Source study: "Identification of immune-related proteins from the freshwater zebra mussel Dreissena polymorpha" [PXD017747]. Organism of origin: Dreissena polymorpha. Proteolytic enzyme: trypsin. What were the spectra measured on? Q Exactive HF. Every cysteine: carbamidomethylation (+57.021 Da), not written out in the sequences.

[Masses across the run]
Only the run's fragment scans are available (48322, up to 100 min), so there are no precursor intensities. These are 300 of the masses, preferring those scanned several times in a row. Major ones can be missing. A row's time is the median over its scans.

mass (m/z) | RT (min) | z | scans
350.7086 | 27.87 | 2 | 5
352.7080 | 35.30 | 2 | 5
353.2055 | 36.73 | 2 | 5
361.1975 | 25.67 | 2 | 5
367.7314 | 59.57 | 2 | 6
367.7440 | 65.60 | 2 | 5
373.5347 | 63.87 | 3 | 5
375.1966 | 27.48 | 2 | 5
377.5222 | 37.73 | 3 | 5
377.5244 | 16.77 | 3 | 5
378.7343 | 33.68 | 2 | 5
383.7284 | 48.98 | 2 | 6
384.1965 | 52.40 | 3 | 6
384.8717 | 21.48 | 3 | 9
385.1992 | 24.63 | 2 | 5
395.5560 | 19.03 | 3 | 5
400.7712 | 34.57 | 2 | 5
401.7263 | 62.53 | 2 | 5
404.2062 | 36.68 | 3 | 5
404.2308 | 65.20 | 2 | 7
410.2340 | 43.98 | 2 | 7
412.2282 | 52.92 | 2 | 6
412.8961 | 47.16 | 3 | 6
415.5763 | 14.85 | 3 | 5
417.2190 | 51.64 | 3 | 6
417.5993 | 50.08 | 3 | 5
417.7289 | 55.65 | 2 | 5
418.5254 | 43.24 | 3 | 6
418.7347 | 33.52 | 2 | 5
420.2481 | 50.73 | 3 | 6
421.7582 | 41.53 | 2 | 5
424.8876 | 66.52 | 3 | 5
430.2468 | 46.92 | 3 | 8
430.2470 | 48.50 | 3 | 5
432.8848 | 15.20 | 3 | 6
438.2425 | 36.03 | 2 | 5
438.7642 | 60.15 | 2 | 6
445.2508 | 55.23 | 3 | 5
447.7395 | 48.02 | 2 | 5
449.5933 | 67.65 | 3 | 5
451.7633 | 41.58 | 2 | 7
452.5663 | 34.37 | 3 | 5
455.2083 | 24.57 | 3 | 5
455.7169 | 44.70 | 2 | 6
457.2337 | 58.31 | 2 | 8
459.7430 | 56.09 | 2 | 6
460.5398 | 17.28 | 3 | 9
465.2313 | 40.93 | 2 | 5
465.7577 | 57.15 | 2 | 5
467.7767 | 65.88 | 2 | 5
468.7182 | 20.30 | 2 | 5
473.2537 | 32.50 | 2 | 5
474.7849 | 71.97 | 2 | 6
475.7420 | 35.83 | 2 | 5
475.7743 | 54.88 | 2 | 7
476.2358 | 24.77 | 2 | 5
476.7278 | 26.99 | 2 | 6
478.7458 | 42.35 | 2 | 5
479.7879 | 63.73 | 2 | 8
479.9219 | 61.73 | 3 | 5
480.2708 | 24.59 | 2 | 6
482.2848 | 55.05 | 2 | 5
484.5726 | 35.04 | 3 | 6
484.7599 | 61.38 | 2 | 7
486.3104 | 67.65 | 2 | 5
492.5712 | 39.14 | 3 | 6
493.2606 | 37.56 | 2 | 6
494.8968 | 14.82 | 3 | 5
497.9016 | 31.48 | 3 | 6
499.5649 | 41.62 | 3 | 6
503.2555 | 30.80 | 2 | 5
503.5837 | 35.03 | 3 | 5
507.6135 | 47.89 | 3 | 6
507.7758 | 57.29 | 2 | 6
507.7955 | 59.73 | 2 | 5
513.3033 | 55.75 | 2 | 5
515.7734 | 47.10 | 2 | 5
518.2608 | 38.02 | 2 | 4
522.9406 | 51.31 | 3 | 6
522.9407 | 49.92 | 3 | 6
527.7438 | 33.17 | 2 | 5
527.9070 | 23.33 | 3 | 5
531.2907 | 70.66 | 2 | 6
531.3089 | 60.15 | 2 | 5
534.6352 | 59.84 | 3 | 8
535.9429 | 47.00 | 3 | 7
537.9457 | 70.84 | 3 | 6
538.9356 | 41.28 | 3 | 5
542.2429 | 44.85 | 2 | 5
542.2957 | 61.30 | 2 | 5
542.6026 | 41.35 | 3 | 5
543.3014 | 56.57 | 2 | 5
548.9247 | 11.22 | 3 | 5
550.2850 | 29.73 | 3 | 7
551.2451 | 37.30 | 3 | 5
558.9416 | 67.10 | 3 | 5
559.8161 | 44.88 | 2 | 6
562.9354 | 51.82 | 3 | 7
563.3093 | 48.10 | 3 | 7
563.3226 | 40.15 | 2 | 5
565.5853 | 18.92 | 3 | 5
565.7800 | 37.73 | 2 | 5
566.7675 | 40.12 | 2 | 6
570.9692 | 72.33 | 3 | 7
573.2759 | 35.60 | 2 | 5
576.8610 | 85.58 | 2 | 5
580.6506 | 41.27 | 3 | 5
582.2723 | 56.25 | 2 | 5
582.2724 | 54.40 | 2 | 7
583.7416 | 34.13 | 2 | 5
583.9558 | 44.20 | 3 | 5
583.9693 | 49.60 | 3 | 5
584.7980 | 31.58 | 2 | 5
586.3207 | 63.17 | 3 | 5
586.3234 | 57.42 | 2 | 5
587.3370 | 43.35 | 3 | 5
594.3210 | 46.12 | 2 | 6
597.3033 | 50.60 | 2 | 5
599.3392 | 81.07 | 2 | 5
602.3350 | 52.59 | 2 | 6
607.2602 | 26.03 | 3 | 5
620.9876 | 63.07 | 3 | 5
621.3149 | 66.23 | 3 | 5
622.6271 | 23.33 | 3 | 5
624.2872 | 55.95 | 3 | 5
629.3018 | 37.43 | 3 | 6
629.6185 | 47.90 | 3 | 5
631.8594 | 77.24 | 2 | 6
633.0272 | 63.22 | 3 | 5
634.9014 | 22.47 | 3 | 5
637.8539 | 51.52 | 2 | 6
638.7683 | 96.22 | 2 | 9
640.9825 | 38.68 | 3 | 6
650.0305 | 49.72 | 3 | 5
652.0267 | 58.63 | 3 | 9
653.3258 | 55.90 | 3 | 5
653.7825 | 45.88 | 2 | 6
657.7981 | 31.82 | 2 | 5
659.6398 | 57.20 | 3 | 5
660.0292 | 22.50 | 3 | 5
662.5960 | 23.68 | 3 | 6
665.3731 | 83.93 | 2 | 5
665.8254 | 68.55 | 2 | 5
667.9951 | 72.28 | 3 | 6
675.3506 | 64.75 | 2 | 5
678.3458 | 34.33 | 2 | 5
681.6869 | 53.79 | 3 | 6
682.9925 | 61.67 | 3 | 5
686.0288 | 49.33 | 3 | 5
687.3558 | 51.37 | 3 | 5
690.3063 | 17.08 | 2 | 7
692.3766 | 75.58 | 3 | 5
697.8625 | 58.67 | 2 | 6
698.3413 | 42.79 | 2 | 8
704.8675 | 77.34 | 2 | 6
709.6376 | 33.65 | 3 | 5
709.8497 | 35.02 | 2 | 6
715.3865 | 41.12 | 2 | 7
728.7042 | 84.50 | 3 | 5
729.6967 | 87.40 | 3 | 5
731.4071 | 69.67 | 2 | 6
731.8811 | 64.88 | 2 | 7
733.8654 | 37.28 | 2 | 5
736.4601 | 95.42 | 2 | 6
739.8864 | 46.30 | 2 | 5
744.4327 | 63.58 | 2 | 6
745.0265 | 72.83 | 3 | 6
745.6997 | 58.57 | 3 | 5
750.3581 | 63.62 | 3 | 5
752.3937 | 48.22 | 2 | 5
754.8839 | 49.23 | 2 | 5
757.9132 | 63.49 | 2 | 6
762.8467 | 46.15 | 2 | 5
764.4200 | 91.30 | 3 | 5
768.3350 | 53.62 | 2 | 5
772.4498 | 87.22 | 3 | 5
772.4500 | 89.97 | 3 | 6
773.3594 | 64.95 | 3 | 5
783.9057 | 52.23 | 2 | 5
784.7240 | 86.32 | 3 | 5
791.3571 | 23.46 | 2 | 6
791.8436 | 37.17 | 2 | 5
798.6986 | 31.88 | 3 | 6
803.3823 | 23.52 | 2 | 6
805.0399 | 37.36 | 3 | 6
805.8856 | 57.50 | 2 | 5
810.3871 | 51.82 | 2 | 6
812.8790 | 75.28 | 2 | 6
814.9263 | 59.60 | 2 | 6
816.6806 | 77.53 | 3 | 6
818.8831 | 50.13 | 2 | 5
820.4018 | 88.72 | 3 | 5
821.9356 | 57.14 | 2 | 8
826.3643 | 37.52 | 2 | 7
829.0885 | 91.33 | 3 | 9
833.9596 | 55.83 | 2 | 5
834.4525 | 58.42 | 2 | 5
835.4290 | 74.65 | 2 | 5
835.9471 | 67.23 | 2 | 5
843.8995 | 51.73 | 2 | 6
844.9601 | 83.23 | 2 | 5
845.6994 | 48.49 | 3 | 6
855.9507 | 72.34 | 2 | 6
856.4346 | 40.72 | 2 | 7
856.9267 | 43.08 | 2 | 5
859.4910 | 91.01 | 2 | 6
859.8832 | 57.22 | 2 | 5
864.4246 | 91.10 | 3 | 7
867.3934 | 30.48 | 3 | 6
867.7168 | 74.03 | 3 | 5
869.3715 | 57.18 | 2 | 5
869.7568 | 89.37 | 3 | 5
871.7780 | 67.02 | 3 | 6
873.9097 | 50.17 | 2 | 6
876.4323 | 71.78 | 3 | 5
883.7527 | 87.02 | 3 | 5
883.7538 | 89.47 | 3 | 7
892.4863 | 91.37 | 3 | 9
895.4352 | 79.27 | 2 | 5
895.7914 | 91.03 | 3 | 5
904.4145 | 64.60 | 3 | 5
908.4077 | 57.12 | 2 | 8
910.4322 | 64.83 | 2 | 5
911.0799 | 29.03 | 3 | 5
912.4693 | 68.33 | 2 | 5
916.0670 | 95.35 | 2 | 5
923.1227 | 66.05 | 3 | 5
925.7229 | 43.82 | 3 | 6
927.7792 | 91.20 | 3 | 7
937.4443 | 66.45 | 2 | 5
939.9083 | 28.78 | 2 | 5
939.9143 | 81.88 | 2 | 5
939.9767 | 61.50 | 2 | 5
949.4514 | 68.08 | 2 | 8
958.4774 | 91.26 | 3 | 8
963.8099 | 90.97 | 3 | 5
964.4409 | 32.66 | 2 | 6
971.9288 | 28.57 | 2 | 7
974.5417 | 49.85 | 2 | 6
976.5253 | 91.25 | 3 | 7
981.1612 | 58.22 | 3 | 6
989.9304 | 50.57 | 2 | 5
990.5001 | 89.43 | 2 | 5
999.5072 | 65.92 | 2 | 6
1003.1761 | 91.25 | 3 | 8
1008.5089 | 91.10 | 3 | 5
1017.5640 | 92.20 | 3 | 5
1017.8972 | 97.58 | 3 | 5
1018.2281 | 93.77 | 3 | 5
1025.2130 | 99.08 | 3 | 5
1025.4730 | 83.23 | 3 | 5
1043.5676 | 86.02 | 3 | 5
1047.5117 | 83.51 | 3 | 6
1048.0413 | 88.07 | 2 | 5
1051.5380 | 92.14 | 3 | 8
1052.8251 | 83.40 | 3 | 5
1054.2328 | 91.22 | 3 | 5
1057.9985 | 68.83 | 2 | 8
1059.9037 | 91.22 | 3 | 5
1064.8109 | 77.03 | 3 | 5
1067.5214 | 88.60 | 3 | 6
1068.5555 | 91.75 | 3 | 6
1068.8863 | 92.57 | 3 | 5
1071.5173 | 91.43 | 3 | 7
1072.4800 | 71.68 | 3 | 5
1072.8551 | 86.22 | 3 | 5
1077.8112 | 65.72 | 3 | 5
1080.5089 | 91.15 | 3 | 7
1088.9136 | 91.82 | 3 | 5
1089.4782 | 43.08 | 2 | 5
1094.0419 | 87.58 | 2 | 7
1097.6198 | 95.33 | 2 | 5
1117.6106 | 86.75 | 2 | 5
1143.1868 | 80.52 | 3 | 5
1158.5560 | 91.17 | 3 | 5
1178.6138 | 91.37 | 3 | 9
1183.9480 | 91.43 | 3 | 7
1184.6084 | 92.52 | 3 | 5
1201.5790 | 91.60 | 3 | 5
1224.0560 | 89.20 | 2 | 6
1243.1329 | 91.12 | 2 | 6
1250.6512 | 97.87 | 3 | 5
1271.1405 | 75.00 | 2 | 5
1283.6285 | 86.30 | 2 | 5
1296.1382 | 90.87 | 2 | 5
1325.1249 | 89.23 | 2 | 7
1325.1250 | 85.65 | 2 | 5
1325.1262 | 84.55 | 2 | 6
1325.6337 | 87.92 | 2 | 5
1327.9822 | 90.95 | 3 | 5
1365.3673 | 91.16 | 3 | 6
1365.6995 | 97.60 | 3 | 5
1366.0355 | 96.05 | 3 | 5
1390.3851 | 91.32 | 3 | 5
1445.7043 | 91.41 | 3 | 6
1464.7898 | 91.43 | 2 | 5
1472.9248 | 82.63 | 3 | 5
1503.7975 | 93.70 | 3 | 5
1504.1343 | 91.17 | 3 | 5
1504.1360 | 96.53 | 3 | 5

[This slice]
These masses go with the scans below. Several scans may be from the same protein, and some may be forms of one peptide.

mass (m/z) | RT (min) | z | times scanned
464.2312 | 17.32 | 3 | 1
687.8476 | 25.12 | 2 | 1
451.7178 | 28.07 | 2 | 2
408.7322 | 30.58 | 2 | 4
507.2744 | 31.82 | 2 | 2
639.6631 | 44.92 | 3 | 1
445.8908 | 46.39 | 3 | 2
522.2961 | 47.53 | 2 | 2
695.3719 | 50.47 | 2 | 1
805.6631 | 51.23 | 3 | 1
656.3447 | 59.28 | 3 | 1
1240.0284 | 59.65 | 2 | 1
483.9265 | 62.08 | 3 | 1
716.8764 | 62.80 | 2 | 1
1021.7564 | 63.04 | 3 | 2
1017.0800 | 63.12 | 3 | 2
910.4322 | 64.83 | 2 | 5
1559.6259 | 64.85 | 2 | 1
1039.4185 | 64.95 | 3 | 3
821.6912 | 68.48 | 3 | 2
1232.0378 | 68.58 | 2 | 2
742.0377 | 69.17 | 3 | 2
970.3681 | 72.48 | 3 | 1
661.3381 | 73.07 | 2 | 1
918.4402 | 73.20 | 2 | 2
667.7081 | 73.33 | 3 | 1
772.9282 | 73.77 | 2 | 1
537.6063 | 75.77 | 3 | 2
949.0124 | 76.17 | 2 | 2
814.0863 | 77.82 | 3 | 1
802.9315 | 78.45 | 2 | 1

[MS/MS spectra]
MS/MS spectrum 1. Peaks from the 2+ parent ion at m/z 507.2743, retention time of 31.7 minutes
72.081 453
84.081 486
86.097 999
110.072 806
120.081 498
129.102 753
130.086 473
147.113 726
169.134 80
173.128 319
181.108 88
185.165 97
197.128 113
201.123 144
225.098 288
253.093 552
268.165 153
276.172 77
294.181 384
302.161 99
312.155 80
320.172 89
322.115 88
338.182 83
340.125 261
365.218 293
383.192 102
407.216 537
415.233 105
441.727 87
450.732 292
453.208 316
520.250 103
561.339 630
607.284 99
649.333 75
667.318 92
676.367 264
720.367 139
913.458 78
What each peak is: 147.11 y1+ +K, 294.18 y2+ +F, 365.22 y3+ +A, 561.34 y5+ +PV, 676.37 y6+ +D, 407.22 y7++ +H, 450.73 y8++ +S, 201.12 b2+ +LS, 338.18 b3+ +H, 453.21 b4+ +D, 649.33 b6+ +PV, 720.37 b7+ +A, 129.10 y1-H2O+, 130.09 y1-NH3+, 276.17 y2-H2O+, 441.73 y8-H2O++, 320.17 b3-H2O+, 173.13 a2+, 169.13 int. PV-CO, 197.13 int. PV, 225.10 int. SH, 253.09 int. HD, 268.17 int. PVA, 312.16 int. DPV, 322.12 int. SHD-H2O, 340.13 int. SHD, 383.19 int. DPVA, 415.23 int. PVAF, 72.08 Imm-V, 84.08 Imm-K-NH3, 86.10 Imm-L/I, 110.07 Imm-H, 120.08 Imm-F
Matches:
1. LSHDPVAFK (confidence 99%)

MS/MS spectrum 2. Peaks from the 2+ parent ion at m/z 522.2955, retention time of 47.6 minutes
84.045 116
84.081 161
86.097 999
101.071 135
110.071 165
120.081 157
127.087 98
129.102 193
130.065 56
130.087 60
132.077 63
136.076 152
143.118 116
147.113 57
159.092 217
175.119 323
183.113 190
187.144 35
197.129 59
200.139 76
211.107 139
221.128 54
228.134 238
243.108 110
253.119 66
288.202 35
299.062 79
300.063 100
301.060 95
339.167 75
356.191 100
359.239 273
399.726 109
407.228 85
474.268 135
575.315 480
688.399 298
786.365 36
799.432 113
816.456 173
What each peak is: 175.12 y1+ +R, 288.20 y2+ +I, 359.24 y3+ +A, 474.27 y4+ +D, 575.32 y5+ +T, 688.40 y6+ +L, 816.46 y7+ +Q, 228.13 b2+ +LN, 356.19 b3+ +Q, 799.43 y7-NH3+, 399.73 y7-H2O++, 211.11 b2-NH3+, 339.17 b3-NH3+, 200.14 a2+, 243.11 int. NQ, 84.05 Imm-Q-NH3, 86.10 Imm-L/I, 101.07 Imm-Q
Matches:
1. LNQLTDAIR (confidence 99%)

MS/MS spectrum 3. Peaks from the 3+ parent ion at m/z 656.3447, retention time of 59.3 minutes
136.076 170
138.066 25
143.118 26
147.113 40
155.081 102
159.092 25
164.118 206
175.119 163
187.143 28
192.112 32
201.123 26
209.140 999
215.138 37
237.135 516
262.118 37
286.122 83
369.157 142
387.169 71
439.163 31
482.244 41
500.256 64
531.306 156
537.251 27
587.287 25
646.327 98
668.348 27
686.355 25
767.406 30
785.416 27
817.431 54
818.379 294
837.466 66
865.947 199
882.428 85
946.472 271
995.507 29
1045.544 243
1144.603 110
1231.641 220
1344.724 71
What each peak is: 175.12 y1+ +R, 531.31 y4+ +VWA, 646.33 y5+ +D, 818.38 y7+ +GD, 946.47 y8+ +K, 1045.54 y9+ +V, 1144.60 y10+ +V, 1231.64 y11+ +S, 1344.72 y12+ +L, 817.43 y15++ +GMT, 865.95 y16++ +P, 237.14 b2+ +HV, 209.14 a2+, 155.08 int. PG, 187.14 int. TL-CO, 201.12 int. LS, 215.14 int. TL, 286.12 int. PGM, 387.17 int. PGMT, 500.26 int. PGMTL, 587.29 int. PGMTLS, 159.09 Imm-W
Matches:
1. HVPGMTLSVVKGDDVWAR (confidence 99%)

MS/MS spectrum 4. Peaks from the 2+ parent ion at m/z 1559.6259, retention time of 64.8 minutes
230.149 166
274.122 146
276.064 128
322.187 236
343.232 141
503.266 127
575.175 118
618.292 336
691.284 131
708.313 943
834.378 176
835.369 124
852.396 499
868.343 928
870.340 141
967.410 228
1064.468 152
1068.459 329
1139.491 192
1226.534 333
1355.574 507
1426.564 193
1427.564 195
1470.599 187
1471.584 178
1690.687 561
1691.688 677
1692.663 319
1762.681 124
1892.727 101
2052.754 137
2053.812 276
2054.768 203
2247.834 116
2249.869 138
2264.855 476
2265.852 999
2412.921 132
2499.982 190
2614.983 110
What each peak is: 322.19 y2+ +FR, 708.31 y5+ +PCE, 868.34 y6+ +C, 967.41 y7+ +V, 1068.46 y8+ +T, 1139.49 y9+ +A, 1226.53 y10+ +S, 1355.57 y11+ +E, 1470.60 y12+ +D, 1690.69 y14+ +GY, 1892.73 y16+ +SD, 2052.75 y17+ +C, 2264.86 y19+ +PD, 230.15 b2+ +TK, 343.23 b3+ +L, 503.27 b4+ +C, 618.29 b5+ +D, 852.40 b7+ +SF, 1064.47 b9+ +PD, 1426.56 b12+ +CSD, 1471.58 b25++, 691.28 y5-NH3+, 2247.83 y19-NH3+, 834.38 b7-H2O+, 835.37 b7-NH3+, 274.12 int. LC, 276.06 int. CD, 575.18 int. PDCSD, 1427.56 b12+ M+1, 1691.69 y14+ M+1, 2265.85 y19+ M+1
Matches:
1. TKLCDSFPDCSDGYDESATVCPCEFR as its M+2 isotope (confidence 99%)

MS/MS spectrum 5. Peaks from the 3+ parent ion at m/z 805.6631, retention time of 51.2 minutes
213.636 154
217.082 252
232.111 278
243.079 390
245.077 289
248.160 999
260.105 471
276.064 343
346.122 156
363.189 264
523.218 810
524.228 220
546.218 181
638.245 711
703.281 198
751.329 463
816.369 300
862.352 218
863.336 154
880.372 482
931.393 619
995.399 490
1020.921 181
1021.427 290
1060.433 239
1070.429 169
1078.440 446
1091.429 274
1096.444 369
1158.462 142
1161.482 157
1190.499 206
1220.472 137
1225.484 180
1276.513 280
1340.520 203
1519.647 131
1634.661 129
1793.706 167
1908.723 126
What each peak is: 248.16 y2+ +TK, 363.19 y3+ +D, 523.22 y4+ +C, 638.25 y5+ +D, 751.33 y6+ +L, 880.37 y7+ +E, 995.40 y8+ +D, 1096.44 y9+ +T, 1225.48 y10+ +E, 1340.52 y11+ +D, 1020.92 y17++, 1078.44 y18++ +N[+0.9840], 1158.46 y19++ +C, 260.11 b2+ +VC, 1190.50 b10+, 862.35 y7-H2O+, 232.11 a2+, 217.08 int. TD, 245.08 int. DE, 276.06 int. CN[+0.9840], 346.12 int. DET, 1021.43 y17++ M+1
Matches:
1. VCN[+0.9840]GVRDCLDETDELDCDTK (confidence 90%)

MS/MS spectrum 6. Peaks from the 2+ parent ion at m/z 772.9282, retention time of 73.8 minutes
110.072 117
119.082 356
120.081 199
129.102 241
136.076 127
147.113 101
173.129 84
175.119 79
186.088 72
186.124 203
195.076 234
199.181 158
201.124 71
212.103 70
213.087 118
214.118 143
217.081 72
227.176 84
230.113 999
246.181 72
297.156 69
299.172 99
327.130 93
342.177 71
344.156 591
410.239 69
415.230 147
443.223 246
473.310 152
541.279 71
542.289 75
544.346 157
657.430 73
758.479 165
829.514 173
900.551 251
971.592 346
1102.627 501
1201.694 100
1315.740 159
What each peak is: 147.11 y1+ +K, 246.18 y2+ +V, 473.31 y4+ +NI, 544.35 y5+ +A, 657.43 y6+ +I, 758.48 y7+ +T, 829.51 y8+ +A, 900.55 y9+ +A, 971.59 y10+ +A, 1102.63 y11+ +M, 1201.69 y12+ +V, 1315.74 y13+ +N, 230.11 b2+ +TQ, 344.16 b3+ +N, 443.22 b4+ +V, 129.10 y1-H2O+, 212.10 b2-H2O+, 213.09 b2-NH3+, 327.13 b3-NH3+, 415.23 a4+, 186.09 int. AN, 186.12 int. NV-CO, 214.12 int. NV, 299.17 int. IAN, 342.18 int. QNV
Matches:
1. TQNVMAAATIANIVK (confidence 99%)

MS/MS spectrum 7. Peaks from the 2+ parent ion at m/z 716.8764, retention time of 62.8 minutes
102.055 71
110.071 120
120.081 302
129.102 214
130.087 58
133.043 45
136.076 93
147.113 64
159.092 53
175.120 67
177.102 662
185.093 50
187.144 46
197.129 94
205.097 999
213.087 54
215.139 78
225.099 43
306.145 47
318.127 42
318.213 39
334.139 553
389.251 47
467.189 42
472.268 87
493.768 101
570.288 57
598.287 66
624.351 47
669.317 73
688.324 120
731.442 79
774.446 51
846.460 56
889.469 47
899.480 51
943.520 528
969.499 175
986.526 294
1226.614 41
What each peak is: 147.11 y1+ +K, 318.21 y2+ +K[+43.0058], 389.25 y3+ +A, 774.45 y8+, 889.47 y9+ +D, 986.53 y10+ +P, 493.77 y10++, 205.10 b2+ +GF, 334.14 b3+ +E, 129.10 y1-H2O+, 130.09 y1-NH3+, 969.50 y10-NH3+, 177.10 a2+, 306.15 a3+, 185.09 int. PD-CO, 213.09 int. PD, 102.06 Imm-E, 120.08 Imm-F
Matches:
1. GFEIPDGGSALAK[+43.0058]K (confidence 90%)

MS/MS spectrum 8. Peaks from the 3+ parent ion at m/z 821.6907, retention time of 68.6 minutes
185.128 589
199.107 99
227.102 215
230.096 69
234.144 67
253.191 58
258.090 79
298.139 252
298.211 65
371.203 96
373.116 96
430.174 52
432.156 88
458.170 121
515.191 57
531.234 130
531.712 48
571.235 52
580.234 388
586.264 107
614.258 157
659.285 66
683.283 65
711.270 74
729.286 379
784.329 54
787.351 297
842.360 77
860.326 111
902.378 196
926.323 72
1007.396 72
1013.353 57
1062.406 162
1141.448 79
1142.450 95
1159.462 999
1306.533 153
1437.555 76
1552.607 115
What each peak is: 234.14 y2+ +SK, 371.20 y3+ +H, 531.23 y4+ +C, 659.29 y5+ +Q, 787.35 y7+ +GA, 902.38 y8+ +D, 1062.41 y9+ +C, 531.71 y9++, 1159.46 y10+ +P, 580.23 y10++, 1306.53 y11+ +F, 1437.56 y12+ +M, 1552.61 y13+ +D, 185.13 b2+ +AL, 298.21 b3+ +L, 1141.45 y10-H2O+, 571.24 y10-H2O++, 199.11 int. PE-CO, 227.10 int. PE, 230.10 int. PC-CO, 258.09 int. PC, 298.14 int. PEA, 373.12 int. PCD, 432.16 int. CGVD, 458.17 int. PEAC, 515.19 int. PEACG, 614.26 int. PEACGV, 1142.45 y10-H2O+ M+1
Matches:
1. ALLPEACGVDMFPCDGAQCHSK (confidence 99%)

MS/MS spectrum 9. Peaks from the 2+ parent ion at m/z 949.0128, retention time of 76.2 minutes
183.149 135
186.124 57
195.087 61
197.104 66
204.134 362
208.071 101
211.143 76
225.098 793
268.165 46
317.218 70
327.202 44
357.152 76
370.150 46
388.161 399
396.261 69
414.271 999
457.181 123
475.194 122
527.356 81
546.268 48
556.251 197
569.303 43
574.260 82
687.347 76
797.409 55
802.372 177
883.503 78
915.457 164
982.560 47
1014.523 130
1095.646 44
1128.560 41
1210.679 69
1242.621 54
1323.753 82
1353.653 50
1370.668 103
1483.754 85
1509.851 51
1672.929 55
What each peak is: 204.13 y2+ +GK, 317.22 y3+ +I, 414.27 y4+ +P, 527.36 y5+ +I, 883.50 y8+ +NNQ, 982.56 y9+ +V, 1095.65 y10+ +L, 1210.68 y11+ +D, 1323.75 y12+ +L, 1509.85 y14+ +SV, 1672.93 y15+ +Y, 225.10 b2+ +SH, 388.16 b3+ +Y, 475.19 b4+ +S, 574.26 b5+ +V, 687.35 b6+ +L, 802.37 b7+ +D, 915.46 b8+ +L, 1014.52 b9+ +V, 1128.56 b10+ +N, 1242.62 b11+ +N, 1370.67 b12+ +Q, 1483.75 b13+ +I, 186.12 y2-H2O+, 396.26 y4-H2O+, 370.15 b3-H2O+, 457.18 b4-H2O+, 556.25 b5-H2O+, 1353.65 b12-NH3+, 197.10 a2+, 546.27 a5+, 183.15 int. IP-CO, 211.14 int. IP, 268.17 int. PIG, 327.20 int. LVN, 357.15 int. NNQ
Matches:
1. SHYSVLDLVNNQIPIGK (confidence 99%)

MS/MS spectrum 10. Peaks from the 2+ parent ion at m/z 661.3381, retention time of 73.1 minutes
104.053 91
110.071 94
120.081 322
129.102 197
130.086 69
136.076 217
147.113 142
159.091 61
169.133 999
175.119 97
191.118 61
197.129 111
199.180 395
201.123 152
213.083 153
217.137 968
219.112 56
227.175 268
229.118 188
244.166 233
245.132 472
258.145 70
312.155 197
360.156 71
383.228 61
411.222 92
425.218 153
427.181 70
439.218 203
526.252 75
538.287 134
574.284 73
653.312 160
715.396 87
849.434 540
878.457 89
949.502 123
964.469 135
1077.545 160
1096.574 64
What each peak is: 147.11 y1+ +K, 439.22 y3+ +YE, 538.29 y4+ +V, 653.31 y5+ +D, 849.43 y7+ +PV, 425.22 y7++, 964.47 y8+ +D, 1077.55 y9+ +L, 245.13 b2+ +LM, 129.10 y1-H2O+, 130.09 y1-NH3+, 258.15 y2-H2O+, 217.14 a2+, 169.13 int. PV-CO, 197.13 int. PV, 201.12 int. LD-CO, 229.12 int. LD, 312.16 int. DPV, 360.16 int. MLD, 411.22 int. PVDV, 427.18 int. DPVD, 574.28 int. PVDVY, 104.05 Imm-M, 136.08 Imm-Y
Matches:
1. LMLDPVDVYEK (confidence 99%)

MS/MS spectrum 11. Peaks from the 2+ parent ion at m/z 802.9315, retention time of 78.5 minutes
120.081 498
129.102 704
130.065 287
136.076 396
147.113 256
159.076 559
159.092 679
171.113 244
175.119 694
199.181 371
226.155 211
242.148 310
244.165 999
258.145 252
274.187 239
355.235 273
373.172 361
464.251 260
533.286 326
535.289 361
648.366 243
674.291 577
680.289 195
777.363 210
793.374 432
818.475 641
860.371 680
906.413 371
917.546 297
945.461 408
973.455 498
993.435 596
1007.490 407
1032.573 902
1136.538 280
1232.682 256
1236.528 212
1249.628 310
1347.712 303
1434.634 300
What each peak is: 147.11 y1+ +K, 244.17 y2+ +P, 464.25 y4+ +GY, 535.29 y5+ +A, 648.37 y6+ +L, 818.48 y8+ +GI, 917.55 y9+ +V, 1032.57 y10+ +D, 1232.68 y12+ +SI, 1347.71 y13+ +D, 159.08 b2+ +TG, 258.15 b3+ +V, 373.17 b4+ +D, 129.10 y1-H2O+, 226.16 y2-H2O+, 242.15 int. LAG, 355.24 int. GILA, 136.08 Imm-Y
Matches:
1. TGVDSIDVGILAGYPK (confidence 99%)
Likely also present: DRCLEWLPTGWSEEDCVVR (3+, m/z 803.03): 175.12 y1+, 274.19 y2+, 533.29 y4+, 674.29 b5+, 860.37 b6+, 973.46 b7+, 993.44 y8+, 1236.53 y10+, 1434.63 y12+

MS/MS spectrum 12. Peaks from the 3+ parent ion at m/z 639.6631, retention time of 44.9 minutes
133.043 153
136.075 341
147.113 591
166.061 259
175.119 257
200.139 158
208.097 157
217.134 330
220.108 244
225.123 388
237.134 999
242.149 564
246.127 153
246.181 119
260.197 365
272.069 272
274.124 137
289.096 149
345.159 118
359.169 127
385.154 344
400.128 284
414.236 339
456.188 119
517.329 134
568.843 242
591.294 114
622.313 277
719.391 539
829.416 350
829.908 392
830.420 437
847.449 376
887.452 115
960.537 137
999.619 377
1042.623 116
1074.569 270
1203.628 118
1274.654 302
What each peak is: 147.11 y1+ +K, 260.20 y2+ +L, 517.33 y4+ +KE, 719.39 y6+ +SD, 847.45 y7+ +Q, 960.54 y8+ +L, 1074.57 y9+ +N, 1203.63 y10+ +E, 1274.65 y11+ +A, 242.15 b2+ +LQ, 830.42 y7-NH3+, 829.42 y14-H2O++, 829.91 y14-NH3++, 225.12 b2-NH3+, 289.10 int. QC, 345.16 int. CLA, 133.04 Imm-C(cam)
Matches:
1. LQQCLAENLQSDKELK (confidence 99%)

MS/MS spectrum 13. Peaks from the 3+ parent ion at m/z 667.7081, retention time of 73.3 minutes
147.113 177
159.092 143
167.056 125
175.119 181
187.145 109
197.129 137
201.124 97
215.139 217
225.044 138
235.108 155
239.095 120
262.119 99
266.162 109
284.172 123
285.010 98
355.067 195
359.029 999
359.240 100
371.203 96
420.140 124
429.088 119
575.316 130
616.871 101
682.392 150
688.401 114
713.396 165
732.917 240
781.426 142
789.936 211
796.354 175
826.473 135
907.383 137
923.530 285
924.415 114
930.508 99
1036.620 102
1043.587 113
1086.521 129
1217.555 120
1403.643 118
What each peak is: 175.12 y1+ +R, 359.24 y3+ +AI, 575.32 y5+ +TD, 688.40 y6+ +L, 930.51 y8+ +NQ, 1043.59 y9+ +L, 713.40 b12++, 215.14 a2+
Matches:
1. ELKELSEKLNQLTDAIR as its M+1 isotope (confidence 90%)

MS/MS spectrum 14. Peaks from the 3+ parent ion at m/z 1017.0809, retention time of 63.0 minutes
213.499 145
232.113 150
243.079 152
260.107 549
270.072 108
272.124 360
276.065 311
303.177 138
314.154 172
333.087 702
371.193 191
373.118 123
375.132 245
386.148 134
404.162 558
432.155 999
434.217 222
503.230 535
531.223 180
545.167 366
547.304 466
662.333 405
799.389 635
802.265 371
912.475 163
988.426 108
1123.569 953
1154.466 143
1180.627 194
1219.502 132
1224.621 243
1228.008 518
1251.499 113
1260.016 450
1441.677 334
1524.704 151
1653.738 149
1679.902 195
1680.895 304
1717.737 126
What each peak is: 303.18 y2+ +QR, 434.22 y3+ +M, 547.30 y4+ +L, 662.33 y5+ +D, 799.39 y6+ +H, 912.48 y7+ +I, 1123.57 y9+ +PN, 1224.62 y10+ +T, 1441.68 y12+ +GC, 1717.74 y14+ +EM[+15.9949], 1260.02 y22++, 260.11 b2+ +VC, 375.13 b3+ +D, 432.16 b4+ +G, 531.22 b5+ +V, 1524.70 y13-CH4SO+, 1653.74 y14-CH4SO+, 1228.01 y22-CH4SO++, 1251.50 y22-NH3++, 232.11 a2+, 404.16 a4+, 503.23 a5+, 272.12 int. DGV, 276.07 int. CD, 333.09 int. CDG, 373.12 int. PDC, 545.17 int. PDCGD
Matches:
1. VCDGVPDCGDAADEM[+15.9949]GCTPNIHDLMQR (confidence 99%)

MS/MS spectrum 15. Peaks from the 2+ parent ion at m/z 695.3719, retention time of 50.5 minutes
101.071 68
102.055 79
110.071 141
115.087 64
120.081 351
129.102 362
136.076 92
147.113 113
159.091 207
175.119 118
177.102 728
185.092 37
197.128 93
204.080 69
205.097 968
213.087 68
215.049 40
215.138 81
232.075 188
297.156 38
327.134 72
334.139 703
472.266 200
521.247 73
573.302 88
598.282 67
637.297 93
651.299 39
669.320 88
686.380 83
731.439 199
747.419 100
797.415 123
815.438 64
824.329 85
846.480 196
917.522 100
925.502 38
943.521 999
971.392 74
Against scan 7, the neutral mass is about 43.01 Da lighter. Recurring here: scan 7's b2+, b3+ and y1+. Moved by the same mass, divided by the ion's charge: that scan's y8+ to 731.44, y10+ to 943.52, y10++ to 472.27.
What each peak is: 147.11 y1+ +K, 731.44 y8+, 943.52 y10+ +PD, 472.27 y10++, 205.10 b2+ +GF, 334.14 b3+ +E, 129.10 y1-H2O+, 925.50 y10-H2O+, 177.10 a2+, 185.09 int. PD-CO, 213.09 int. PD, 102.06 Imm-E, 120.08 Imm-F
Matches:
1. GFEIPDGGSALAKK (confidence 90%)

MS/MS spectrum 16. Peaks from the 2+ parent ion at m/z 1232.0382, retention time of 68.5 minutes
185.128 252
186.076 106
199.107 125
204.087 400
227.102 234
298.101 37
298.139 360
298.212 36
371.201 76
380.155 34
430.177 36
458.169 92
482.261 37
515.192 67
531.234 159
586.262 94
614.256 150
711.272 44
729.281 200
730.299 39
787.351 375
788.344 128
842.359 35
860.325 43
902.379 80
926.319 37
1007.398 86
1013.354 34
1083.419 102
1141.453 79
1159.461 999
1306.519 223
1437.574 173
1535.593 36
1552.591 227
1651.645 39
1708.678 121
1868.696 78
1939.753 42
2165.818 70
Same neutral mass as scan 8, in a different charge state and at about the same time. The peaks in common include that scan's y3+, y4+, y7+, y8+, y10+, y11+, y12+ and y13+.
What each peak is: 371.20 y3+ +HSK, 531.23 y4+ +C, 787.35 y7+ +GAQ, 902.38 y8+ +D, 1159.46 y10+ +PC, 1306.52 y11+ +F, 1437.57 y12+ +M, 1552.59 y13+ +D, 1651.65 y14+ +V, 1708.68 y15+ +G, 1868.70 y16+ +C, 1939.75 y17+ +A, 2165.82 y19+ +PE, 1083.42 y19++, 185.13 b2+ +AL, 298.21 b3+ +L, 1141.45 y10-H2O+, 1535.59 y13-NH3+, 199.11 int. PE-CO, 227.10 int. PE, 298.14 int. PEA, 458.17 int. PEAC, 515.19 int. PEACG, 614.26 int. PEACGV
Matches:
1. ALLPEACGVDMFPCDGAQCHSK (confidence 99%)

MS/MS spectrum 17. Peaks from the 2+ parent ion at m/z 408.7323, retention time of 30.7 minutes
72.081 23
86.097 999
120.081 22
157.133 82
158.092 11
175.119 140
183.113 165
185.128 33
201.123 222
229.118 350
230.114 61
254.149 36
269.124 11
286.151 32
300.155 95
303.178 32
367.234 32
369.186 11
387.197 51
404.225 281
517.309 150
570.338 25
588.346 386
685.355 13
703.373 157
What each peak is: 175.12 y1+ +R, 303.18 y2+ +Q, 404.23 y3+ +T, 517.31 y4+ +L, 588.35 y5+ +A, 703.37 y6+ +D, 229.12 b2+ +LD, 300.16 b3+ +A, 158.09 y1-NH3+, 286.15 y2-NH3+, 387.20 y3-NH3+, 570.34 y5-H2O+, 201.12 a2+, 157.13 int. AL-CO, 185.13 int. AL, 230.11 int. TQ, 86.10 Imm-L/I
Matches:
1. LDALTQR (confidence 99%)

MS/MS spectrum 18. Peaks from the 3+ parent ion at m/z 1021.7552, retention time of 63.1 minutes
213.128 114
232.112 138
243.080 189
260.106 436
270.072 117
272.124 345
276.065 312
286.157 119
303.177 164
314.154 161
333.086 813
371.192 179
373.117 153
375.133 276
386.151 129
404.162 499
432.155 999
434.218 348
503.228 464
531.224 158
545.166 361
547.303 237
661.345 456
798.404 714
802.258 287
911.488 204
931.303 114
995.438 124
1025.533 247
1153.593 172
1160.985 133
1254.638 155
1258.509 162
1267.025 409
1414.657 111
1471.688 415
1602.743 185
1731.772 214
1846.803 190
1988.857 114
What each peak is: no assignments
Matches: unassigned

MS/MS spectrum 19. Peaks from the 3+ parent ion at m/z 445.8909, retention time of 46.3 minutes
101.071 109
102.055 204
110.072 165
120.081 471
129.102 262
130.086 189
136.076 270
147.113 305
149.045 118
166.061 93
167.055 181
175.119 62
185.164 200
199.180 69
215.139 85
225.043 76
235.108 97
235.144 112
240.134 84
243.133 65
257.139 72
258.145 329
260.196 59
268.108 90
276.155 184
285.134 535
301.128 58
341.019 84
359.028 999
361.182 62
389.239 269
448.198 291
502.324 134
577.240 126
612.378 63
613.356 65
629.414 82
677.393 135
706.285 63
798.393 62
What each peak is: 147.11 y1+ +K, 276.16 y2+ +E, 389.24 y3+ +L, 502.32 y4+ +L, 285.13 b2+ +FH, 448.20 b3+ +Y, 577.24 b4+ +E, 706.29 b5+ +E, 129.10 y1-H2O+, 130.09 y1-NH3+, 258.15 y2-H2O+, 613.36 y5-NH3+, 257.14 a2+, 215.14 int. LE-CO, 243.13 int. LE, 301.13 int. HY, 101.07 Imm-Q, 102.06 Imm-E, 110.07 Imm-H, 120.08 Imm-F, 136.08 Imm-Y
Matches:
1. FHYEEQLLEK (confidence 99%)

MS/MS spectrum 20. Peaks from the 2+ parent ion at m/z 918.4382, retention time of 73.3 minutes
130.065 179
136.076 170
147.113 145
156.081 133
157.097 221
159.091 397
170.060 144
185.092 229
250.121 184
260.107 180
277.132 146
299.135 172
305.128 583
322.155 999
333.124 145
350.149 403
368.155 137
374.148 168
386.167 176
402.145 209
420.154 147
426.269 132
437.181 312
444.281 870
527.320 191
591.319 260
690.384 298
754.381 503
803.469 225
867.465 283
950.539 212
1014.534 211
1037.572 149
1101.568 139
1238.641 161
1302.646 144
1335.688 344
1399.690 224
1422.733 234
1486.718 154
What each peak is: 147.11 y1+ +K, 444.28 y4+ +PTV, 591.32 y5+ +M[+15.9949], 754.38 y6+ +Y, 867.47 y7+ +I, 1014.53 y8+ +F, 1101.57 y9+ +S, 1302.65 y11+ +SN, 1399.69 y12+ +P, 1486.72 y13+ +S, 350.15 b2+ +WY, 437.18 b3+ +S, 426.27 y4-H2O+, 527.32 y5-CH4SO+, 690.38 y6-CH4SO+, 803.47 y7-CH4SO+, 950.54 y8-CH4SO+, 1037.57 y9-CH4SO+, 1238.64 y11-CH4SO+, 1335.69 y12-CH4SO+, 1422.73 y13-CH4SO+, 322.16 a2+, 157.10 int. SP-CO, 185.09 int. SP, 299.14 int. PSN, 386.17 int. SPSN, 136.08 Imm-Y, 159.09 Imm-W
Matches:
1. WYSPSNSFIYM[+15.9949]PTVK (confidence 75%)

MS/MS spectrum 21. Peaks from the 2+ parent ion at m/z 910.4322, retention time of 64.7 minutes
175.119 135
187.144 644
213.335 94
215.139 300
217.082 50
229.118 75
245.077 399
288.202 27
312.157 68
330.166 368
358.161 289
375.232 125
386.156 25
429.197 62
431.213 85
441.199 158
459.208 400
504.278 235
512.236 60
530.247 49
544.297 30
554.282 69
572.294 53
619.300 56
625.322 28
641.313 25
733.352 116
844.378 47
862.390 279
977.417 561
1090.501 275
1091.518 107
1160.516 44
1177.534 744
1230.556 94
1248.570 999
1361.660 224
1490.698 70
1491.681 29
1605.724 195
What each peak is: 175.12 y1+ +R, 288.20 y2+ +L, 375.23 y3+ +S, 504.28 y4+ +E, 619.30 y5+ +D, 733.35 y6+ +N, 862.39 y7+ +E, 977.42 y8+ +D, 1090.50 y9+ +I, 1177.53 y10+ +S, 1248.57 y11+ +A, 1361.66 y12+ +I, 1490.70 y13+ +E, 1605.72 y14+ +D, 215.14 b2+ +TI, 330.17 b3+ +D, 459.21 b4+ +E, 572.29 b5+ +I, 844.38 y7-H2O+, 1160.52 y10-NH3+, 1230.56 y11-H2O+, 312.16 b3-H2O+, 441.20 b4-H2O+, 554.28 b5-H2O+, 625.32 b6-H2O+, 187.14 a2+, 431.21 a4+, 544.30 a5+, 217.08 int. ES, 229.12 int. ID, 245.08 int. DE, 358.16 int. IDE, 429.20 int. DEIA
Matches:
1. TIDEIASIDENDESLR (confidence 99%)

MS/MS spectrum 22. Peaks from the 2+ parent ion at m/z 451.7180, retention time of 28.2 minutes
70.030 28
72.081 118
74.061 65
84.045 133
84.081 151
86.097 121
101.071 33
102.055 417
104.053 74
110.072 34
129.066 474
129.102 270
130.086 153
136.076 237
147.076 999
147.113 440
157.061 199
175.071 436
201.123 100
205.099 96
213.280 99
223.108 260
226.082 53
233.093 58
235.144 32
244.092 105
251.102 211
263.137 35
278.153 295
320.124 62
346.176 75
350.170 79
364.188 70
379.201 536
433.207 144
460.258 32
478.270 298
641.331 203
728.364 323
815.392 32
What each peak is: 147.11 y1+ +K, 379.20 y3+ +MT, 478.27 y4+ +V, 641.33 y5+ +Y, 728.36 y6+ +S, 815.39 y7+ +S, 175.07 b2+ +SS, 129.10 y1-H2O+, 130.09 y1-NH3+, 460.26 y4-H2O+, 157.06 b2-H2O+, 244.09 b3-H2O+, 147.08 a2+, 205.10 int. MT-CO, 223.11 int. SY-CO, 233.09 int. MT, 235.14 int. YV-CO, 251.10 int. SY, 263.14 int. YV, 350.17 int. SYV, 72.08 Imm-V, 74.06 Imm-T, 84.08 Imm-K-NH3, 104.05 Imm-M, 136.08 Imm-Y
Matches:
1. SSSYVMTK (confidence 95%)

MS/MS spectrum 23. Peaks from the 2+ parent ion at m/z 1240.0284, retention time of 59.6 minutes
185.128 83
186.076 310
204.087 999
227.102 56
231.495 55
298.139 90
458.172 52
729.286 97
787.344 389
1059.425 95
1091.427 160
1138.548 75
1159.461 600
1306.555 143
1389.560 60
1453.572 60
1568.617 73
Compared with scan 16, the neutral mass is about 15.98 Da heavier. The peaks in common include that scan's b2+, y7+ and y10+. Shifted by that mass, divided by the ion's charge: that scan's y12+ to 1453.57, y19++ to 1091.43.
What each peak is: 787.34 y7+, 1159.46 y10+ +PCD, 1306.56 y11+ +F, 1453.57 y12+ +M[+15.9949], 1568.62 y13+ +D, 1091.43 y19++, 185.13 b2+ +AL, 1389.56 y12-CH4SO+, 1059.43 y19-CH4SO++, 227.10 int. PE, 298.14 int. PEA, 458.17 int. PEAC
Matches:
1. ALLPEACGVDM[+15.9949]FPCDGAQCHSK (confidence 90%)

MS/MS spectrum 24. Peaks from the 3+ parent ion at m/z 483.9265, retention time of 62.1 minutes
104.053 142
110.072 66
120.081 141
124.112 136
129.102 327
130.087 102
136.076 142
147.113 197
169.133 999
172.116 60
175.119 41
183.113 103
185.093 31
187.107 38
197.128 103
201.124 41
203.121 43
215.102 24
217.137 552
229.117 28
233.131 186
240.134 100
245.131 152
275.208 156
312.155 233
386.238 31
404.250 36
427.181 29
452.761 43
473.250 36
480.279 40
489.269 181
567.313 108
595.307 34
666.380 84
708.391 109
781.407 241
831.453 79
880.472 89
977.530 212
Against scan 10, the neutral mass is about 128.10 Da heavier. Recurring here: scan 10's b2+ and y1+. Shifted by that mass, divided by the ion's charge: scan 10's y3+ to 567.31 (y4+ here), y4+ to 666.38 (y5+ here), y5+ to 781.41 (y6+ here), y7+ to 977.53 (y8+ here), y7++ to 489.27 (y8++ here).
What each peak is: 147.11 y1+ +K, 275.21 y2+ +K, 404.25 y3+ +E, 567.31 y4+ +Y, 666.38 y5+ +V, 781.41 y6+ +D, 880.47 y7+ +V, 977.53 y8+ +P, 489.27 y8++, 245.13 b2+ +LM, 129.10 y1-H2O+, 130.09 y1-NH3+, 386.24 y3-H2O+, 217.14 a2+, 169.13 int. PV-CO, 187.11 int. VD-CO, 197.13 int. PV, 201.12 int. LD-CO, 215.10 int. VD, 229.12 int. LD, 312.16 int. DPV, 427.18 int. DPVD, 104.05 Imm-M, 136.08 Imm-Y
Matches:
1. LMLDPVDVYEKK (confidence 99%)

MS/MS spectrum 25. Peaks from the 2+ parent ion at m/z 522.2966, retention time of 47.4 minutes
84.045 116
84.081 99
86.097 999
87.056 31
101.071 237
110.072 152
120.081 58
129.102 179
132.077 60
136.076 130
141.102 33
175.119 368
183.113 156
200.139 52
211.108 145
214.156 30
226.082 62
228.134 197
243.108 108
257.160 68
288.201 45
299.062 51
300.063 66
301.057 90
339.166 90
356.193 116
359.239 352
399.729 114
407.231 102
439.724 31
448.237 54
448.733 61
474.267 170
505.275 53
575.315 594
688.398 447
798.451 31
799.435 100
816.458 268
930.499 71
The same precursor as scan 2 and at about the same time. Shared peaks include that scan's b3+, y1+, y2+, y3+, y4+, y5+, y6+ and y7+.
What each peak is: 175.12 y1+ +R, 288.20 y2+ +I, 359.24 y3+ +A, 474.27 y4+ +D, 575.32 y5+ +T, 688.40 y6+ +L, 816.46 y7+ +Q, 930.50 y8+ +N, 228.13 b2+ +LN, 356.19 b3+ +Q, 798.45 y7-H2O+, 799.44 y7-NH3+, 399.73 y7-H2O++, 211.11 b2-NH3+, 339.17 b3-NH3+, 200.14 a2+, 243.11 int. NQ, 84.05 Imm-Q-NH3, 86.10 Imm-L/I, 87.06 Imm-N, 101.07 Imm-Q
Matches:
1. LNQLTDAIR (confidence 99%)

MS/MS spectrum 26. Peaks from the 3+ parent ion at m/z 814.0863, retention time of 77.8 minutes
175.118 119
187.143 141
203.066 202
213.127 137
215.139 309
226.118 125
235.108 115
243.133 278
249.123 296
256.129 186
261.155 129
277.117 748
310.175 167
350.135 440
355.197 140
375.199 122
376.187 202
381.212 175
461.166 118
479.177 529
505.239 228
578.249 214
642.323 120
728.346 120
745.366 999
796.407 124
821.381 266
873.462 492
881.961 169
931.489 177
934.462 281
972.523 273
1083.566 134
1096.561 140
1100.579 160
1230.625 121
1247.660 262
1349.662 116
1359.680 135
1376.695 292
What each peak is: 821.38 y8+, 934.46 y9+ +L, 243.13 b2+ +EL, 1096.56 b9+, 1100.58 y11-H2O+, 215.14 a2+
Matches:
1. ELYTIHPLEPAGAILSNGVDMAK as its M+1 isotope (confidence 60%)

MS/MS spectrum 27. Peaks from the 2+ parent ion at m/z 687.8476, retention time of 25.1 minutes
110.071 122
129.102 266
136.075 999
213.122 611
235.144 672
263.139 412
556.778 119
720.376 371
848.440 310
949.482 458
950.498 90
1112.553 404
What each peak is: 720.38 y6+, 848.44 y7+ +Q, 949.48 y8+ +T, 1112.55 y9+ +Y, 556.78 y9++, 263.14 b2+ +VY, 129.10 y1-H2O+, 235.14 a2+, 136.08 Imm-Y
Matches:
1. VYYTQTMQGRK (confidence 90%)

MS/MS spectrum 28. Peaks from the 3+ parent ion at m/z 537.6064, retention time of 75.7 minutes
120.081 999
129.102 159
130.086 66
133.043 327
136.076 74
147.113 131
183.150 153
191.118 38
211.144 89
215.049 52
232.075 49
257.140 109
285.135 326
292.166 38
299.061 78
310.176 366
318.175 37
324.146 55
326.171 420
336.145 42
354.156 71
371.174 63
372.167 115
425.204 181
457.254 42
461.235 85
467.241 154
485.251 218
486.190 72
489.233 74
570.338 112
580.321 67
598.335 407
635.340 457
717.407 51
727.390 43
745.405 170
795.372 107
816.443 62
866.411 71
What each peak is: 147.11 y1+ +K, 310.18 y2+ +Y, 425.20 y3+ +D, 635.34 y5+ +PI, 318.18 y5++, 795.37 y6+ +C, 866.41 y7+ +A, 285.14 b2+ +HF, 372.17 b3+ +S, 485.25 b4+ +L, 598.34 b5+ +L, 745.41 b6+ +F, 816.44 b7+ +A, 129.10 y1-H2O+, 130.09 y1-NH3+, 292.17 y2-H2O+, 354.16 b3-H2O+, 467.24 b4-H2O+, 580.32 b5-H2O+, 727.39 b6-H2O+, 257.14 a2+, 457.25 a4+, 570.34 a5+, 717.41 a6+, 183.15 int. PI-CO, 211.14 int. PI, 232.08 int. AC, 326.17 int. PID, 371.17 int. CPI, 489.23 int. PIDY, 120.08 Imm-F, 133.04 Imm-C(cam), 136.08 Imm-Y
Matches:
1. HFSLLFACPIDYK (confidence 99%)

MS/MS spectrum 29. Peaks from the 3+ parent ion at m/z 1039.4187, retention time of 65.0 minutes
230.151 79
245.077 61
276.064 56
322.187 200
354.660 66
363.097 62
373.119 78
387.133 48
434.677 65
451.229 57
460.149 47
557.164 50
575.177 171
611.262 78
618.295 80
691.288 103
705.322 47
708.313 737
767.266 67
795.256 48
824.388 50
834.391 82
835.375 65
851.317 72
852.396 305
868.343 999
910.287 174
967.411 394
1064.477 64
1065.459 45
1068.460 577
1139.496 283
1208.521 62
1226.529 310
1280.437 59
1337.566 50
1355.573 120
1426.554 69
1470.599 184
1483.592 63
What each peak is: 322.19 y2+ +FR, 451.23 y3+ +E, 611.26 y4+ +C, 708.31 y5+ +P, 354.66 y5++, 868.34 y6+ +C, 434.68 y6++, 967.41 y7+ +V, 1068.46 y8+ +T, 1139.50 y9+ +A, 1226.53 y10+ +S, 1355.57 y11+ +E, 1470.60 y12+ +D, 230.15 b2+ +TK, 618.30 b5+ +LCD, 705.32 b6+ +S, 852.40 b7+ +F, 1064.48 b9+ +PD, 1426.55 b12+ +CSD, 1483.59 b13+ +G, 691.29 y5-NH3+, 851.32 y6-NH3+, 1208.52 y10-H2O+, 1337.57 y11-H2O+, 245.08 int. DE, 276.06 int. CD, 363.10 int. CDS, 373.12 int. PDC, 387.13 int. PCE, 460.15 int. PDCS, 575.18 int. PDCSD
Matches:
1. TKLCDSFPDCSDGYDESATVCPCEFR (confidence 99%)

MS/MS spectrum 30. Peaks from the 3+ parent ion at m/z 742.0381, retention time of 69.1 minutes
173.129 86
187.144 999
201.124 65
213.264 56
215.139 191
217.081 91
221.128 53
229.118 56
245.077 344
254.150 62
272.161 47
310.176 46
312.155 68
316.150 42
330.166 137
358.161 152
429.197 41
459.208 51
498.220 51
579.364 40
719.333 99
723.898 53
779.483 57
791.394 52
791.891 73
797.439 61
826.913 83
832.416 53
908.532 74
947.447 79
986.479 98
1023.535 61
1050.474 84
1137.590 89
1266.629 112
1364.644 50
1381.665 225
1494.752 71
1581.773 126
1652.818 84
Compared with scan 21, this peptide measures about 404.24 Da heavier. Shared peaks include that scan's b2+, b3+ and b4+. Shifted by that mass: scan 21's y1+ to 579.36 (y4+ here), y3+ to 779.48 (y6+ here), y4+ to 908.53 (y7+ here), y5+ to 1023.54 (y8+ here), y6+ to 1137.59 (y9+ here).
What each peak is: 310.18 y2+ +YK, 579.36 y4+ +RL, 779.48 y6+ +SL, 908.53 y7+ +E, 1023.54 y8+ +D, 1137.59 y9+ +N, 1266.63 y10+ +E, 1381.67 y11+ +D, 1494.75 y12+ +I, 1581.77 y13+ +S, 791.39 y13++, 1652.82 y14+ +A, 826.91 y14++, 215.14 b2+ +TI, 330.17 b3+ +D, 459.21 b4+ +E, 1364.64 y11-NH3+, 312.16 b3-H2O+, 187.14 a2+, 173.13 int. SI-CO, 201.12 int. SI, 217.08 int. ES, 229.12 int. ID, 245.08 int. DE, 254.15 int. IAS-H2O, 272.16 int. IAS, 316.15 int. SID, 358.16 int. IDE, 429.20 int. DEIA, 791.89 y13++ M+1
Matches:
1. TIDEIASIDENDESLRLYK (confidence 99%)

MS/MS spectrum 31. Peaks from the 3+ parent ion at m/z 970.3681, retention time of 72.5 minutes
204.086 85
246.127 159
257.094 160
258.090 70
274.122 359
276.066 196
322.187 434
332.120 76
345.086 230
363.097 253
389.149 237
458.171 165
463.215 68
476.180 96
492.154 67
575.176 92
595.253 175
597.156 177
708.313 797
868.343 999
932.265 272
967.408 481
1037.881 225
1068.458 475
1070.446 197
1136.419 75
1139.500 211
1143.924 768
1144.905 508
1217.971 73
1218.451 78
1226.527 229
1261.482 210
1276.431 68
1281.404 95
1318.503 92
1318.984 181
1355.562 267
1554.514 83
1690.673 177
Relative to scan 29, this peptide measures about 207.15 Da lighter. Recurring here: that scan's y2+, y5+, y6+, y7+, y8+, y9+, y10+ and y11+. Moved by the same mass: that scan's b13+ to 1276.43 (b11+ here).
What each peak is: 322.19 y2+ +FR, 708.31 y5+ +PCE, 868.34 y6+ +C, 967.41 y7+ +V, 1068.46 y8+ +T, 1139.50 y9+ +A, 1226.53 y10+ +S, 1355.56 y11+ +E, 1690.67 y14+ +GYD, 1037.88 y17++ +CSD[+21.9819], 1143.92 y19++ +PD, 274.12 b2+ +LC, 389.15 b3+ +D, 476.18 b4+ +S, 1276.43 b11+, 1554.51 b13+ +YD, 458.17 b4-H2O+, 246.13 a2+, 258.09 int. CP, 276.07 int. CD, 345.09 int. CDS-H2O, 363.10 int. CDS, 597.16 int. PDCSD[+21.9819]
Matches:
1. LCDSFPDCSDGYDESATVCPCEFR with a sodium ion in place of a proton (+21.982 Da); the site is not settled (confidence 90%)

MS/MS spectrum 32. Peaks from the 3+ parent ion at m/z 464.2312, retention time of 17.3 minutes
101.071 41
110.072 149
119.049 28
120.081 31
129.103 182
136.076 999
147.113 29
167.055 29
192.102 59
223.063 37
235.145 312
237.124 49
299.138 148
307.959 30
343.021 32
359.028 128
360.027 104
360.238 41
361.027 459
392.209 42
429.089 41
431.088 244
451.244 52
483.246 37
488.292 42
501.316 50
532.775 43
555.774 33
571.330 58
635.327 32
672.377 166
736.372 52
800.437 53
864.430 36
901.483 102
What each peak is: 147.11 y1+ +K, 360.24 y3+ +GR, 488.29 y4+ +Q, 635.33 y5+ +M[+15.9949], 736.37 y6+ +T, 864.43 y7+ +Q, 483.25 y8++ +T, 129.10 y1-H2O+, 571.33 y5-CH4SO+, 672.38 y6-CH4SO+, 800.44 y7-CH4SO+, 901.48 y8-CH4SO+, 451.24 y8-CH4SO++, 555.77 y9-H2O++, 235.15 a2+, 101.07 Imm-Q, 136.08 Imm-Y
Matches:
1. VYYTQTM[+15.9949]QGRK (confidence 99%)

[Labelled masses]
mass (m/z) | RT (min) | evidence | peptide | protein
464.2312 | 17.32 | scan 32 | VYYTQTM[+15.9949]QGRK | C1q domain-containing protein (A0A9D4EUZ5)
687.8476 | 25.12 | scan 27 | VYYTQTMQGRK | C1q domain-containing protein (A0A9D4EUZ5)
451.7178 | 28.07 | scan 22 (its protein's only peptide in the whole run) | SSSYVMTK | Uncharacterized protein (A0A9D4I1C8) (rests on one peptide)
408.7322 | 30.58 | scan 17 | LDALTQR | C1q domain-containing protein (A0A9D4EUZ5)
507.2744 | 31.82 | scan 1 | LSHDPVAFK | C1q domain-containing protein (A0A9D4EUZ5)
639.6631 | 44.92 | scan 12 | LQQCLAENLQSDKELK | Uncharacterized protein (A0A9D4ET55)
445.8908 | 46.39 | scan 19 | FHYEEQLLEK | Uncharacterized protein (A0A9D4ET55)
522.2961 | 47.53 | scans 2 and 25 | LNQLTDAIR | Uncharacterized protein (A0A9D4ET55)
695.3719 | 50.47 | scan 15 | GFEIPDGGSALAKK | C1q domain-containing protein (A0A9D4EUZ5)
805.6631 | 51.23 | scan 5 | VCN[+0.9840]GVRDCLDETDELDCDTK | C1q domain-containing protein (A0A9D4EUZ5)
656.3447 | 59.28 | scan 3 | HVPGMTLSVVKGDDVWAR | Beta-lactamase-related domain-containing protein (A0A9D4QUP4)
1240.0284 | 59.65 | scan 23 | ALLPEACGVDM[+15.9949]FPCDGAQCHSK | C1q domain-containing protein (A0A9D4EUZ5)
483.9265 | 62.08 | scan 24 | LMLDPVDVYEKK | Beta-lactamase-related domain-containing protein (A0A9D4QUP4)
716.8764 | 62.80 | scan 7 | GFEIPDGGSALAK[+43.0058]K | C1q domain-containing protein (A0A9D4EUZ5)
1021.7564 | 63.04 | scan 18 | unknown | -
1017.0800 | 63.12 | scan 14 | VCDGVPDCGDAADEM[+15.9949]GCTPNIHDLMQR | C1q domain-containing protein (A0A9D4EUZ5)
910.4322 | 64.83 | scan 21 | TIDEIASIDENDESLR | Uncharacterized protein (A0A9D4LSH6)
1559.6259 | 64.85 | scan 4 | TKLCDSFPDCSDGYDESATVCPCEFR as its M+2 isotope | C1q domain-containing protein (A0A9D4EUZ5)
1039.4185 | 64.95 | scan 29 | TKLCDSFPDCSDGYDESATVCPCEFR | C1q domain-containing protein (A0A9D4EUZ5)
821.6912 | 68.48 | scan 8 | ALLPEACGVDMFPCDGAQCHSK | C1q domain-containing protein (A0A9D4EUZ5)
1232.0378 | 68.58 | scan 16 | ALLPEACGVDMFPCDGAQCHSK | C1q domain-containing protein (A0A9D4EUZ5)
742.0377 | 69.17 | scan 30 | TIDEIASIDENDESLRLYK | Uncharacterized protein (A0A9D4LSH6)
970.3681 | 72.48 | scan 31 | LCDSFPDCSDGYDESATVCPCEFR and a sodium ion in place of a proton (+21.982 Da), position not fixed by the fragments | C1q domain-containing protein (A0A9D4EUZ5)
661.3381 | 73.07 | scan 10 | LMLDPVDVYEK | Beta-lactamase-related domain-containing protein (A0A9D4QUP4)
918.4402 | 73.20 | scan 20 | WYSPSNSFIYM[+15.9949]PTVK (uncertain) | -
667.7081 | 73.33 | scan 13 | ELKELSEKLNQLTDAIR as its M+1 isotope | Uncharacterized protein (A0A9D4ET55)
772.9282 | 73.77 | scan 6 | TQNVMAAATIANIVK | T-complex protein 1 subunit alpha (A0A9D4LJC9)
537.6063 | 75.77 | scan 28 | HFSLLFACPIDYK | C1q domain-containing protein (A0A9D4EUZ5)
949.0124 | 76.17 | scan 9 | SHYSVLDLVNNQIPIGK | C1q domain-containing protein (A0A9D4EUZ5)
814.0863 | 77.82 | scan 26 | ELYTIHPLEPAGAILSNGVDMAK as its M+1 isotope (uncertain) | Beta-lactamase-related domain-containing protein (A0A9D4QUP4), if the peptide is right
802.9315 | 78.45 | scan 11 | TGVDSIDVGILAGYPK | Beta-lactamase-related domain-containing protein (A0A9D4QUP4)

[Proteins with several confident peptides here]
- Scans 1, 4, 5, 7, 8, 9, 14, 15, 16, 17, 23, 27, 28, 29, 31 and 32: 11 peptides of C1q domain-containing protein (DPMN_163973, A0A9D4EUZ5). These scans cover residues 33-46, 85-95, 127-139, 152-219, 231-264, 275-283 and 337-353 of its 408 residues.
- Scans 2, 12, 13, 19 and 25: 4 peptides of Uncharacterized protein (DPMN_161497, A0A9D4ET55). These scans cover residues 32-41 and 56-85 of its 100 residues.
- Scans 3, 10, 11 and 24: 4 peptides of Beta-lactamase-related domain-containing protein (DPMN_117232, A0A9D4QUP4). These scans cover residues 44-61, 138-153 and 218-229 of its 551 residues. Scan 26 may belong here too.
- Scans 21 and 30: 2 peptides of Uncharacterized protein (DPMN_025020, A0A9D4LSH6). These scans cover residues 26-44 of its 60 residues.